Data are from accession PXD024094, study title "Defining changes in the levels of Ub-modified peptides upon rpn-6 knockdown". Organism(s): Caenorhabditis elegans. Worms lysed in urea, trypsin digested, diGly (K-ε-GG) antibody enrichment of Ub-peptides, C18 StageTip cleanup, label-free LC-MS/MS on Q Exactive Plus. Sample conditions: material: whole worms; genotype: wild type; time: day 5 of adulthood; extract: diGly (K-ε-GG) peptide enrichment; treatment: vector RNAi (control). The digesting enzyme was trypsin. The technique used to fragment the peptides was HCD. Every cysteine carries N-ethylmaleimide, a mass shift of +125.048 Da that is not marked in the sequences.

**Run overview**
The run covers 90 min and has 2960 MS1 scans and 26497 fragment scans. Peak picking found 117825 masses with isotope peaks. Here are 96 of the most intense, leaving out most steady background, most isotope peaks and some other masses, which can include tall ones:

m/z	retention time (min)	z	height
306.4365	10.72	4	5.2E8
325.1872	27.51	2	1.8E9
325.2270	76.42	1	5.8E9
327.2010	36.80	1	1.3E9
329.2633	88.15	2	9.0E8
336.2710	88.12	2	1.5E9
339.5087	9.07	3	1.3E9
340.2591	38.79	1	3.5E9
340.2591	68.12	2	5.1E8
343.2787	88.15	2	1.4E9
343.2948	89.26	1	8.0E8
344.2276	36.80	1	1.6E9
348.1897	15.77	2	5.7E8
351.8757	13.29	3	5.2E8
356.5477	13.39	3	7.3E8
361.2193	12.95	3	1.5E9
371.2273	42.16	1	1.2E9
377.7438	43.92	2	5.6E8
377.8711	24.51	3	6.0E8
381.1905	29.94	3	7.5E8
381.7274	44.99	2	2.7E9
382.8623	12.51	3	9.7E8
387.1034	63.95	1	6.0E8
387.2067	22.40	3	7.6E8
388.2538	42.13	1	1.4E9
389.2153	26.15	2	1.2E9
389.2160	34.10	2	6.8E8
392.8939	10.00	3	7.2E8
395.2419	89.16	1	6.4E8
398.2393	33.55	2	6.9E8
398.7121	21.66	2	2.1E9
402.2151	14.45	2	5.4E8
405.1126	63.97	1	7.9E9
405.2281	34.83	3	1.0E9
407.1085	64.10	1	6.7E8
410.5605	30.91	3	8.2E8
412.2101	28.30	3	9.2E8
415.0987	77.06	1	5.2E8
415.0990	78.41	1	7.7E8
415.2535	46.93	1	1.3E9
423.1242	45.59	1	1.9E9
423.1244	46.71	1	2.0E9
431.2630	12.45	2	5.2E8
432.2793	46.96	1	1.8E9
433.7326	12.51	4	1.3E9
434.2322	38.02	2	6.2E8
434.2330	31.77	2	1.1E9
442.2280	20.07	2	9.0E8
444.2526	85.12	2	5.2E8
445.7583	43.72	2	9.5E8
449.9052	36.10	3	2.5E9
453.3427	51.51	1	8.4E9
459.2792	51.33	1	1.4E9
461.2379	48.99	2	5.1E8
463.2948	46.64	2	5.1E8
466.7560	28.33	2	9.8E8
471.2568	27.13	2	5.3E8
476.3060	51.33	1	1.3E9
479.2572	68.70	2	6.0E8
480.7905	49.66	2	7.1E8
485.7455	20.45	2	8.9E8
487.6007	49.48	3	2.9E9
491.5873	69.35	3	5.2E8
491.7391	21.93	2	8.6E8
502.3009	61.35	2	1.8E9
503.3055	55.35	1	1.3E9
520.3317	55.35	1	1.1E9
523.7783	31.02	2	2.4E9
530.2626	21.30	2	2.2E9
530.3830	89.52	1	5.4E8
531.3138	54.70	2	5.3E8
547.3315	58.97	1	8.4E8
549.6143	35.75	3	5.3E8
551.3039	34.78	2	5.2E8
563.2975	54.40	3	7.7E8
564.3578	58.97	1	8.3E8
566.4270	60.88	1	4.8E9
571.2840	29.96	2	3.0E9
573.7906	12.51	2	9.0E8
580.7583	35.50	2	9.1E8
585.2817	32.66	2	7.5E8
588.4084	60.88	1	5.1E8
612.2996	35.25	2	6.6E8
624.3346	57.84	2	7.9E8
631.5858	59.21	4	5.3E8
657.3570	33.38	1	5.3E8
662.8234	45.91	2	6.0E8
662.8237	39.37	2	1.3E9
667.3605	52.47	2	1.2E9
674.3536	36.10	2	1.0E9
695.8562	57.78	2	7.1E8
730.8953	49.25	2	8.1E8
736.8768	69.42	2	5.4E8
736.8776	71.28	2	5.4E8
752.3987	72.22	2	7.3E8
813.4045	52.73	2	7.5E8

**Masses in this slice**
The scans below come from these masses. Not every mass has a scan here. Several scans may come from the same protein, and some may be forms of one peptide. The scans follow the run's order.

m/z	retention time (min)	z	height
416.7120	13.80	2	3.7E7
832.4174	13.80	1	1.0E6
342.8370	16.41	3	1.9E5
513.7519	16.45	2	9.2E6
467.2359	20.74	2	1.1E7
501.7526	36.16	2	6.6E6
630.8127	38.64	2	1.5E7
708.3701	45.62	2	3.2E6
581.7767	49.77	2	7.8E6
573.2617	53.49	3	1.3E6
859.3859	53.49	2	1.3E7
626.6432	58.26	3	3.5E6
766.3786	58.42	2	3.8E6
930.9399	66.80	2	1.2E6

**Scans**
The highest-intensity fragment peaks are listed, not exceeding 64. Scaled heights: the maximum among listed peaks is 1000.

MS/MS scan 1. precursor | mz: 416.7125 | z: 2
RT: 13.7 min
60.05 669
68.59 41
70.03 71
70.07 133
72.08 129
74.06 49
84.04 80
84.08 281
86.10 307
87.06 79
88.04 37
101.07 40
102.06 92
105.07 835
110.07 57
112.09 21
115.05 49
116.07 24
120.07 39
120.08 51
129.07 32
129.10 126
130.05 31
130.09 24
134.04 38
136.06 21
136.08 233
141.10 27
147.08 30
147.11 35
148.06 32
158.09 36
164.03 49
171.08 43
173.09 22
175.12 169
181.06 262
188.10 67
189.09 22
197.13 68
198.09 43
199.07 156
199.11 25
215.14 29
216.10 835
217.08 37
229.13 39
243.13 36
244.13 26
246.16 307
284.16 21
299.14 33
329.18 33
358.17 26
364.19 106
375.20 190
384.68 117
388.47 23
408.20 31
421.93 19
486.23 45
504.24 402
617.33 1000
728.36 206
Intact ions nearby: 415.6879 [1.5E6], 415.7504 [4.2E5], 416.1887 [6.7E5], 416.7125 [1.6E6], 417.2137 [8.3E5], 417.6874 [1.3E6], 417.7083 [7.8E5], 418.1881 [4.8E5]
Assigned peaks: {"60.05": "a1", "84.04": "Imm-E-H2O", "86.10": "Imm-L/I", "101.07": "Imm-Q", "102.06": "Imm-E", "112.09": "Imm-R-NH3", "158.09": "y1-NH3", "175.12": "y1", "188.10": "a2", "198.09": "b2-H2O", "199.07": "b2-NH3", "215.14": "internal LE-CO", "216.10": "b2", "229.13": "y2-NH3", "243.13": "internal LE", "246.16": "y2", "329.18": "b3", "358.17": "y3-NH3", "364.19": "y6-H2O++", "375.20": "y3", "408.20": "p-NH3++", "486.23": "y4-H2O", "504.24": "y4", "617.33": "y5", "728.36": "y6-NH3"}
Peptide candidates:
- SQLEEAR [high, 99%]
Source protein: Myosin-4 (unc-54, P02566)

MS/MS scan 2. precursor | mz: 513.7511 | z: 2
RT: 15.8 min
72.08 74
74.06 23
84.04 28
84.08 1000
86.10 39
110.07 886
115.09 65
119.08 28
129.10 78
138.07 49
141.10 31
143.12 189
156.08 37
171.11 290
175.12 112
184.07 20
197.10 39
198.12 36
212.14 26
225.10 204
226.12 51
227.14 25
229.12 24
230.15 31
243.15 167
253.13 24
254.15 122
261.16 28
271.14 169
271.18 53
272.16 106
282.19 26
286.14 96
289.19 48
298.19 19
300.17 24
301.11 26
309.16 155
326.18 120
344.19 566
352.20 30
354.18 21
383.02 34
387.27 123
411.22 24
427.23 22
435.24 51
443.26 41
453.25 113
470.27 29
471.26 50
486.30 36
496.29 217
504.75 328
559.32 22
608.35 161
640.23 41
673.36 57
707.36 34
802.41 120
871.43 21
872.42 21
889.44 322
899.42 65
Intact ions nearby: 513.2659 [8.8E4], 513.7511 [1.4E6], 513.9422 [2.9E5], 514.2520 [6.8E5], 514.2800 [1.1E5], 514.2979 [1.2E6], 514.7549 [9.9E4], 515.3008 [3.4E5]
Assigned peaks: {"72.08": "Imm-V", "84.04": "Imm-E-H2O", "86.10": "Imm-L/I", "110.07": "Imm-H", "175.12": "y1", "197.10": "a2", "225.10": "b2", "286.14": "internal GDL", "387.27": "y3", "504.75": "p-H2O++", "559.32": "y5", "640.23": "b6", "673.36": "y6", "802.41": "y7", "871.43": "y8-H2O", "872.42": "y8-NH3", "889.44": "y8"}
Peptide candidates:
- HSENGDLVR [high, 99%]
Source protein: Myosin-4 (unc-54, P02566)

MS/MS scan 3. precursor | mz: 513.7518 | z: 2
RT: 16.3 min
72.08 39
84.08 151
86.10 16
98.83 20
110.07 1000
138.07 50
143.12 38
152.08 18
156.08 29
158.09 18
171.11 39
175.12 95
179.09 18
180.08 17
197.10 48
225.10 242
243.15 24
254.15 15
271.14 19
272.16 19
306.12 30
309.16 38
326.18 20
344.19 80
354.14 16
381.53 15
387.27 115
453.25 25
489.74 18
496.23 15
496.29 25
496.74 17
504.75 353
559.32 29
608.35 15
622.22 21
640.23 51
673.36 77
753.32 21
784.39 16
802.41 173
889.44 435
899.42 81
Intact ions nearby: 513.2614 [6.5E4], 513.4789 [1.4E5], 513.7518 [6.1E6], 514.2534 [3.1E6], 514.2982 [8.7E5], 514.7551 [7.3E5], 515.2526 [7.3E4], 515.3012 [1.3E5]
Same precursor as scan 2. Recurring here: scan 2's b2, b6, y1, y3, y5, y6, y7 and y8.
Assigned peaks: {"72.08": "Imm-V", "86.10": "Imm-L/I", "110.07": "Imm-H", "158.09": "y1-NH3", "175.12": "y1", "197.10": "a2", "225.10": "b2", "354.14": "b3", "387.27": "y3", "504.75": "p-H2O++", "559.32": "y5", "622.22": "b6-H2O", "640.23": "b6", "673.36": "y6", "753.32": "b7", "784.39": "y7-H2O", "802.41": "y7", "889.44": "y8"}
Peptide candidates:
- HSENGDLVR [high, 99%]
Source protein: Myosin-4 (unc-54, P02566)

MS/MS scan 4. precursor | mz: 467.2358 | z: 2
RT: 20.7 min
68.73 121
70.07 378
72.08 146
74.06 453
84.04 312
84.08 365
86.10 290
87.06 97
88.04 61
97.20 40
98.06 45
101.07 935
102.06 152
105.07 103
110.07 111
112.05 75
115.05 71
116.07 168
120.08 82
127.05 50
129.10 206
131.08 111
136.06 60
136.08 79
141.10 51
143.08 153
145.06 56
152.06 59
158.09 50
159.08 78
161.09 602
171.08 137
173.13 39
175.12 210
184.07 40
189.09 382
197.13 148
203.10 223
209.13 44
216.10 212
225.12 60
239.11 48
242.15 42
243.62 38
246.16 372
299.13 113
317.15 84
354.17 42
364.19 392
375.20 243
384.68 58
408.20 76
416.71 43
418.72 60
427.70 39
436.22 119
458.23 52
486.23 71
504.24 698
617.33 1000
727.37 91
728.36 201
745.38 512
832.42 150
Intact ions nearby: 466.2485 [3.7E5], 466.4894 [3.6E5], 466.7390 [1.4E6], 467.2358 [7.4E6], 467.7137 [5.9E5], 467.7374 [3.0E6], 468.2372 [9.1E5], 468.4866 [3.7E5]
Compared with scan 1, this peptide measures about 101.05 Da heavier. Shared peaks include scan 1's y1, y2, y3, y4 and y5. Moved by the same mass: scan 1's b2 to 317.15 (b3 here).
Assigned peaks: {"74.06": "a1", "84.04": "Imm-E-H2O", "86.10": "Imm-L/I", "101.07": "Imm-Q", "102.06": "Imm-E", "158.09": "y1-NH3", "161.09": "a2", "171.08": "b2-H2O", "175.12": "y1", "189.09": "b2", "216.10": "internal SQ", "242.15": "internal QL", "243.62": "y4-H2O++", "246.16": "y2", "299.13": "b3-H2O", "317.15": "b3", "364.19": "y6-H2O++", "375.20": "y3", "408.20": "y7-NH3++", "416.71": "y7++", "458.23": "p-H2O++", "486.23": "y4-H2O", "504.24": "y4", "617.33": "y5", "727.37": "y6-H2O", "728.36": "y6-NH3", "745.38": "y6", "832.42": "y7"}
Peptide candidates:
- TSQLEEAR [high, 99%]
Source protein: Myosin-4 (unc-54, P02566)

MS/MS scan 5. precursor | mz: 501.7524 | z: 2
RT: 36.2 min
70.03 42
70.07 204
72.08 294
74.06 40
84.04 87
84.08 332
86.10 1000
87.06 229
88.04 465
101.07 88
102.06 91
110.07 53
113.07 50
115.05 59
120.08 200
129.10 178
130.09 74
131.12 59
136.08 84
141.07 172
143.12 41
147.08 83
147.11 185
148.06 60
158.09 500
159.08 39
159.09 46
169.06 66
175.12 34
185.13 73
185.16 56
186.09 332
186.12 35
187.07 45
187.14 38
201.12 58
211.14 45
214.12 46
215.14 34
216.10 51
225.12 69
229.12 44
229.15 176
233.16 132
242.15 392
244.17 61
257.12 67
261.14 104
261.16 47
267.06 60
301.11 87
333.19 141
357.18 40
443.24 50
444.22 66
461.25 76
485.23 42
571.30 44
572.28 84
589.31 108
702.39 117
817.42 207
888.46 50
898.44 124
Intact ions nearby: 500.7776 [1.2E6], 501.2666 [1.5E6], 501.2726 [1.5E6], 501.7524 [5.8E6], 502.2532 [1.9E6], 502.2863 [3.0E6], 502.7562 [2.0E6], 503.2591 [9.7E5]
Assigned peaks: {"84.04": "Imm-Q-NH3", "84.08": "Imm-K-NH3", "86.10": "Imm-L/I", "87.06": "a1", "88.04": "Imm-D", "101.07": "Imm-Q", "129.10": "y1-H2O", "130.09": "y1-NH3", "147.11": "y1", "158.09": "a2", "159.08": "internal AD-CO", "159.09": "Imm-W", "169.06": "b2-NH3", "186.09": "b2", "187.07": "internal AD", "201.12": "internal DI-CO", "229.12": "internal DI", "242.15": "internal IQ", "257.12": "internal QQ", "301.11": "b3", "333.19": "y2", "357.18": "internal DIQ", "443.24": "y3-H2O", "444.22": "y3-NH3", "461.25": "y3", "485.23": "internal DIQQ", "571.30": "y4-H2O", "572.28": "y4-NH3", "589.31": "y4", "702.39": "y5", "817.42": "y6", "888.46": "y7"}
Peptide candidates:
- NADIQQWK [high, 99%]
Source protein: Myosin-4 (unc-54, P02566)

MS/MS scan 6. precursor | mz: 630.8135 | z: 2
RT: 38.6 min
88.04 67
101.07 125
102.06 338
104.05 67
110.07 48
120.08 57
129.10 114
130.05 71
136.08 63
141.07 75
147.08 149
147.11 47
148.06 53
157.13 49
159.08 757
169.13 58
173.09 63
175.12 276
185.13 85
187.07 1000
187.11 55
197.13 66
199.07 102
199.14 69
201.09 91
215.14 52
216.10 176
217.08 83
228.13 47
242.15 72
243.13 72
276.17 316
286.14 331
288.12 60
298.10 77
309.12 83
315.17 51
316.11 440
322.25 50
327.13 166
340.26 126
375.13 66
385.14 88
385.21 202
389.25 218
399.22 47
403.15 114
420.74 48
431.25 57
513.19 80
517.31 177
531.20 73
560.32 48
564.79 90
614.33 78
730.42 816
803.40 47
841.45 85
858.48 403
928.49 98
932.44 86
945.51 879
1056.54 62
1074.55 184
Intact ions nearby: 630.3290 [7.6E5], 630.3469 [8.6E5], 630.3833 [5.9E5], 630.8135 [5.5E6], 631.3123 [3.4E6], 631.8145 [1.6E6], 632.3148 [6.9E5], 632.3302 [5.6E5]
Assigned peaks: {"88.04": "a1", "101.07": "Imm-Q", "102.06": "Imm-E", "159.08": "a2", "173.09": "internal AE-CO", "175.12": "y1", "187.07": "b2", "197.13": "internal LT-H2O", "199.07": "internal ES-H2O", "201.09": "internal AE", "215.14": "internal LT", "216.10": "internal SQ", "217.08": "internal ES", "228.13": "internal QV", "242.15": "internal QL", "276.17": "y2", "288.12": "a3", "298.10": "b3-H2O", "315.17": "internal SQV", "316.11": "b3", "385.14": "b4-H2O", "389.25": "y3", "403.15": "b4", "420.74": "y7-H2O++", "513.19": "b5-H2O", "517.31": "y4", "531.20": "b5", "564.79": "y10-NH3++", "614.33": "y5-NH3", "730.42": "y6", "841.45": "y7-NH3", "858.48": "y7", "928.49": "y8-NH3", "945.51": "y8", "1056.54": "y9-H2O", "1074.55": "y9"}
Peptide candidates:
- DAESQVNQLTR [high, 99%]
Source protein: Myosin-4 (unc-54, P02566)

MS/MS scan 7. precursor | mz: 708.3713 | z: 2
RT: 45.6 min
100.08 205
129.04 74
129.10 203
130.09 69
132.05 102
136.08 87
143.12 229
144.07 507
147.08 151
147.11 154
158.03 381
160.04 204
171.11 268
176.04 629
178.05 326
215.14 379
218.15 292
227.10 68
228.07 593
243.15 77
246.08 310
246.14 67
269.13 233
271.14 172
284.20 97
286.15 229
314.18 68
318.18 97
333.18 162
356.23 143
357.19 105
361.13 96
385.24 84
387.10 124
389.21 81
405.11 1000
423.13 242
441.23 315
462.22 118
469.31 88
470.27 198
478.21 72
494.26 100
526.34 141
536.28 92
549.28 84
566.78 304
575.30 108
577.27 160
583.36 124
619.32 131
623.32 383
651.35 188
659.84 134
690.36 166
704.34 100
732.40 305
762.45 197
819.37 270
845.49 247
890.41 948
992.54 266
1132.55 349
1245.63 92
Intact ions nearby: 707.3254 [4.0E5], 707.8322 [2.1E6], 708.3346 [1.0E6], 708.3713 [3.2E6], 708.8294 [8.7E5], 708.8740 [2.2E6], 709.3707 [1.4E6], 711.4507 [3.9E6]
Assigned peaks: {"129.10": "y1-H2O", "130.09": "y1-NH3", "143.12": "a2", "147.11": "y1", "171.11": "b2", "218.15": "y2", "284.20": "b3", "333.18": "y3", "462.22": "y4", "469.31": "internal LLK(gg)", "526.34": "b4", "566.78": "y9++", "575.30": "y5", "623.32": "y10++", "704.34": "y6", "819.37": "y7", "890.41": "y8", "1132.55": "y9", "1245.63": "y10"}
Peptide candidates:
- GLLK(gg)ADELEDAK [high, 99%]
Source protein: Myosin-4 (unc-54, P02566)

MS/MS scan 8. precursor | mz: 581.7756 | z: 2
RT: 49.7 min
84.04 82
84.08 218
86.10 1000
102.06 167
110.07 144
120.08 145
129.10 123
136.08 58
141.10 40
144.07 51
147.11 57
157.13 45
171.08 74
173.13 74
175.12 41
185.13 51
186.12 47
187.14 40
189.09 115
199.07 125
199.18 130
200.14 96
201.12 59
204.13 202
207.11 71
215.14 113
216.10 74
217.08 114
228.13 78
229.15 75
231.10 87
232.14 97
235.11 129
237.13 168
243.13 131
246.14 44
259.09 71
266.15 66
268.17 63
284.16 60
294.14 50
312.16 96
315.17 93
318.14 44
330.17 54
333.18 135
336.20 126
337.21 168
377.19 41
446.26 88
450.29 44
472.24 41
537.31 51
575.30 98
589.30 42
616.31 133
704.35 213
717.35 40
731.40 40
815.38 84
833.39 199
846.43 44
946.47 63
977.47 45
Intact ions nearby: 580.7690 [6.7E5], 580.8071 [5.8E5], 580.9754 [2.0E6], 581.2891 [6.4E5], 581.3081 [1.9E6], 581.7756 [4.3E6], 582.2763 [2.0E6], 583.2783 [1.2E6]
Assigned peaks: {"84.04": "Imm-E-H2O", "84.08": "Imm-K-NH3", "86.10": "Imm-L/I", "102.06": "a1", "129.10": "y1-H2O", "147.11": "y1", "173.13": "internal SL-CO", "186.12": "y2-H2O", "189.09": "a2", "199.07": "b2-H2O", "201.12": "internal SL", "204.13": "y2", "215.14": "internal LE-CO", "217.08": "b2", "231.10": "internal EE-CO", "243.13": "internal LE", "259.09": "internal EE", "312.16": "b3-H2O", "315.17": "y3-H2O", "330.17": "b3", "333.18": "y3", "446.26": "y4", "575.30": "y5", "704.35": "y6", "815.38": "y7-H2O", "833.39": "y7", "946.47": "y8"}
Peptide candidates:
- ESLEEEIEGK [high, 99%]
Source protein: Myosin-4 (unc-54, P02566)

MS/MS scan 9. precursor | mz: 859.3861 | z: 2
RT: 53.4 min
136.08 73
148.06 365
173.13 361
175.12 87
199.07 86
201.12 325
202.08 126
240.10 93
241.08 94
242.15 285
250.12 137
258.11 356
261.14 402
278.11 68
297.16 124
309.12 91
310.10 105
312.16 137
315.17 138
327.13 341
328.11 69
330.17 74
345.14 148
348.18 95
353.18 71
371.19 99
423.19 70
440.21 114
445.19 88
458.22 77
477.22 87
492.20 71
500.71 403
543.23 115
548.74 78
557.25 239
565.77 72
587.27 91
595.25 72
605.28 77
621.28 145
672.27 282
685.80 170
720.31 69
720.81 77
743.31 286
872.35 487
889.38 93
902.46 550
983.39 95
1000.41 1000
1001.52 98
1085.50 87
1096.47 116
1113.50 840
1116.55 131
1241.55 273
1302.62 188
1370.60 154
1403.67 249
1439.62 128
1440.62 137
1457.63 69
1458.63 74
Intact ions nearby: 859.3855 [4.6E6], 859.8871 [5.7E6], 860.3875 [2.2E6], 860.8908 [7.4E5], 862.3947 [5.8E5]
Assigned peaks: {"136.08": "Imm-Y", "148.06": "y1", "173.13": "internal SL-CO", "201.12": "internal SL", "240.10": "internal EQ-H2O", "242.15": "internal QL", "250.12": "a2", "258.11": "internal EQ", "261.14": "y2", "278.11": "b2", "327.13": "internal QES-H2O", "330.17": "y3-H2O", "345.14": "internal QES", "348.18": "y3", "353.18": "internal EQL-H2O", "371.19": "internal EQL", "458.22": "internal LQES", "477.22": "y4", "492.20": "b8-NH3++", "500.71": "b8++", "543.23": "b4", "548.74": "b9-NH3++", "557.25": "b9++", "587.27": "y5-H2O", "605.28": "y5", "621.28": "b10++", "672.27": "b5", "685.80": "b11++", "720.31": "b12-H2O++", "720.81": "b12-H2O++ isotope", "743.31": "b6", "872.35": "b7", "983.39": "b8-NH3", "1000.41": "b8", "1085.50": "a9", "1096.47": "b9-NH3", "1113.50": "b9", "1241.55": "b10", "1370.60": "b11", "1439.62": "b12-H2O", "1440.62": "b12-H2O isotope", "1457.63": "b12", "1458.63": "b12 isotope"}
Peptide candidates:
- NYQHEAEQLQESLE [high, 99%]
Source protein: Myosin-4 (unc-54, P02566)

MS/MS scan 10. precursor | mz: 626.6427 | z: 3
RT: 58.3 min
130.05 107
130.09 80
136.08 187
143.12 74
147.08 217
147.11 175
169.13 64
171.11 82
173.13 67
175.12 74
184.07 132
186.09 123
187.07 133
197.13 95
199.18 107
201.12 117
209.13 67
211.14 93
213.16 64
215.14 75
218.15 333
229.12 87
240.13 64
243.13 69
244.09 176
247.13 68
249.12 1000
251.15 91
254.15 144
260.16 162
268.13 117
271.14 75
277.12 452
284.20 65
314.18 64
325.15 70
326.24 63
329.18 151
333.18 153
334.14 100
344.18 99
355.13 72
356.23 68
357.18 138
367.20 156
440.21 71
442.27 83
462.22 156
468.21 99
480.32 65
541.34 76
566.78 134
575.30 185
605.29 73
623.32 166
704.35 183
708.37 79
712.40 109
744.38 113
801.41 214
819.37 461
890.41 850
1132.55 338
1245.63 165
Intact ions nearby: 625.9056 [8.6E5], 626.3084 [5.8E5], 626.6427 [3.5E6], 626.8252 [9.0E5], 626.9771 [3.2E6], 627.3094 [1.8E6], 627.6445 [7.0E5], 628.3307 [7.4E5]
Relative to scan 7, the neutral mass is about 462.18 Da heavier. The peaks in common include scan 7's y5, y6, y7, y8, y9, y9++, y10 and y10++.
Assigned peaks: {"130.09": "y1-NH3", "143.12": "internal GL-CO", "147.11": "y1", "171.11": "internal GL", "187.07": "internal EG", "201.12": "y2-NH3", "215.14": "internal EL-CO", "218.15": "y2", "243.13": "internal EL", "244.09": "internal GEG", "249.12": "a2", "277.12": "b2", "284.20": "internal GLL", "314.18": "internal K(gg)A", "333.18": "y3", "334.14": "b3", "356.23": "internal LK(gg)", "357.18": "internal GEGL", "462.22": "y4", "566.78": "y9++", "575.30": "y5", "623.32": "y10++", "704.35": "y6", "708.37": "y12++", "801.41": "y14++", "819.37": "y7", "890.41": "y8", "1132.55": "y9", "1245.63": "y10"}
Peptide candidates:
- FEGEGLLK(gg)ADELEDAK [high, 99%]
Source protein: Myosin-4 (unc-54, P02566)

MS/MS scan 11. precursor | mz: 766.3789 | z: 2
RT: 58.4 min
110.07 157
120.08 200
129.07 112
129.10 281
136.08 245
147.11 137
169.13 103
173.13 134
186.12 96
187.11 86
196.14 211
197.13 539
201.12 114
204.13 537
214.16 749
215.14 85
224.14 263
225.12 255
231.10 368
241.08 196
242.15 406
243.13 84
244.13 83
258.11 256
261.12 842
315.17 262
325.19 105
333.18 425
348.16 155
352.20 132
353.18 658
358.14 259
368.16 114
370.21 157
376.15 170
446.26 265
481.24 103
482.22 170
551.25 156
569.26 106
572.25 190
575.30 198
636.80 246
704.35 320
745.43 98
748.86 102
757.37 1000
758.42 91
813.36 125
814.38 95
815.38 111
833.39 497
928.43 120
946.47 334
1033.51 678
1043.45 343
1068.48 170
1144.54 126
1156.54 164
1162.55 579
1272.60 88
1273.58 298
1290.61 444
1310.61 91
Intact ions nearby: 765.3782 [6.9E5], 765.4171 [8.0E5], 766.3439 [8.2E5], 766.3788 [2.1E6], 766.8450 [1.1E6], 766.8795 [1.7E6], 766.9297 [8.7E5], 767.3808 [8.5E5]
Against scan 8, this peptide measures about 369.21 Da heavier. Recurring here: scan 8's y1, y2, y3, y4, y5, y6, y7 and y8.
Assigned peaks: {"129.10": "y1-H2O", "147.11": "y1", "173.13": "internal SL-CO", "186.12": "y2-H2O", "187.11": "y2-NH3", "201.12": "internal SL", "204.13": "y2", "214.16": "a2", "215.14": "internal LE-CO", "224.14": "b2-H2O", "225.12": "b2-NH3", "242.15": "b2", "243.13": "internal LE", "258.11": "internal QE", "315.17": "y3-H2O", "333.18": "y3", "352.20": "b3-H2O", "353.18": "b3-NH3", "370.21": "b3", "446.26": "y4", "481.24": "b4-H2O", "482.22": "b4-NH3", "569.26": "b5-NH3", "575.30": "y5", "636.80": "y11-H2O++", "704.35": "y6", "757.37": "p-H2O++", "815.38": "y7-H2O", "833.39": "y7", "946.47": "y8", "1033.51": "y9", "1068.48": "b9-H2O", "1144.54": "y10-H2O", "1162.55": "y10", "1272.60": "y11-H2O", "1273.58": "y11-NH3", "1290.61": "y11", "1310.61": "b11-H2O"}
Peptide candidates:
- QLQESLEEEIEGK [high, 99%]
Source protein: Myosin-4 (unc-54, P02566)

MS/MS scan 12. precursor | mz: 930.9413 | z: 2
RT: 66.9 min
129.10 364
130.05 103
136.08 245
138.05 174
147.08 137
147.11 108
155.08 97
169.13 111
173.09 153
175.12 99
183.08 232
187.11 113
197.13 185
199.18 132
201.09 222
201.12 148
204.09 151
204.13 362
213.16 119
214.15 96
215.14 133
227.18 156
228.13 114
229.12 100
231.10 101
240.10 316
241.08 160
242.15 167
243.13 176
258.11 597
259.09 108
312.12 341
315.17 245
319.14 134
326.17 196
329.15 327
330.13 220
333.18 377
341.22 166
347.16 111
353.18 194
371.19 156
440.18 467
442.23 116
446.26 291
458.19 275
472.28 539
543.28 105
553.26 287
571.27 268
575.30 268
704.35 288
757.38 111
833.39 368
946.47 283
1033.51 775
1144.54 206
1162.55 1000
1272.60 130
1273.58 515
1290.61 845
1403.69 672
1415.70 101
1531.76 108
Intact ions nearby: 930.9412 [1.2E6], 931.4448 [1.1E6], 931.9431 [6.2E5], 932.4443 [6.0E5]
Against scan 11, the neutral mass is about 329.12 Da heavier. Shared peaks include that scan's y4, y5, y6, y7, y8, y9, y10 and y11. Moved by the same mass: that scan's b2 to 571.27 (b5 here).
Assigned peaks: {"129.10": "y1-H2O", "147.11": "y1", "173.09": "a2", "183.08": "b2-H2O", "187.11": "y2-NH3", "201.09": "b2", "201.12": "internal SL", "204.13": "y2", "214.15": "internal QL-CO", "215.14": "internal LE-CO", "231.10": "internal EE-CO", "240.10": "internal EQ-H2O", "241.08": "internal EE-H2O", "242.15": "internal QL", "243.13": "internal LE", "258.11": "internal EQ", "259.09": "internal EE", "312.12": "b3-H2O", "315.17": "y3-H2O", "329.15": "internal AEQ", "330.13": "b3", "333.18": "y3", "353.18": "internal EQL-H2O", "371.19": "internal EQL", "440.18": "b4-H2O", "442.23": "internal AEQL", "446.26": "y4", "458.19": "b4", "543.28": "a5", "553.26": "b5-H2O", "571.27": "b5", "575.30": "y5", "704.35": "y6", "757.38": "y13-H2O++", "833.39": "y7", "946.47": "y8", "1033.51": "y9", "1144.54": "y10-H2O", "1162.55": "y10", "1272.60": "y11-H2O", "1273.58": "y11-NH3", "1290.61": "y11", "1403.69": "y12", "1531.76": "y13"}
Peptide candidates:
- EAEQLQESLEEEIEGK [high, 99%]
Source protein: Myosin-4 (unc-54, P02566)

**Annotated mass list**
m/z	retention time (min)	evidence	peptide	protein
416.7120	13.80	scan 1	SQLEEAR	unc-54
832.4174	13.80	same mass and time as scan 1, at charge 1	SQLEEAR	unc-54
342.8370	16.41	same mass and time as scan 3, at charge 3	HSENGDLVR	unc-54
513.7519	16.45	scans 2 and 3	HSENGDLVR	unc-54
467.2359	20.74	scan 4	TSQLEEAR	unc-54
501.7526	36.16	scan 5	NADIQQWK	unc-54
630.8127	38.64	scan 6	DAESQVNQLTR	unc-54
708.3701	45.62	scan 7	GLLK(gg)ADELEDAK	unc-54
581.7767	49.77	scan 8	ESLEEEIEGK	unc-54
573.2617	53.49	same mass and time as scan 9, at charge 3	NYQHEAEQLQESLE	unc-54
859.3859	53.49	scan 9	NYQHEAEQLQESLE	unc-54
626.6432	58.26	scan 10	FEGEGLLK(gg)ADELEDAK	unc-54
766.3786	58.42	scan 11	QLQESLEEEIEGK	unc-54
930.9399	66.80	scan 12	EAEQLQESLEEEIEGK	unc-54

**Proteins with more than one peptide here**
- Scans 1, 2, 3, 4, 5, 6, 7, 8, 9, 10, 11 and 12: 11 peptides of Myosin-4 (unc-54, P02566). These scans cover residues 1290-1298, 1302-1312, 1318-1325, 1344-1363, 1374-1381 and 1384-1399 of its 1963 residues.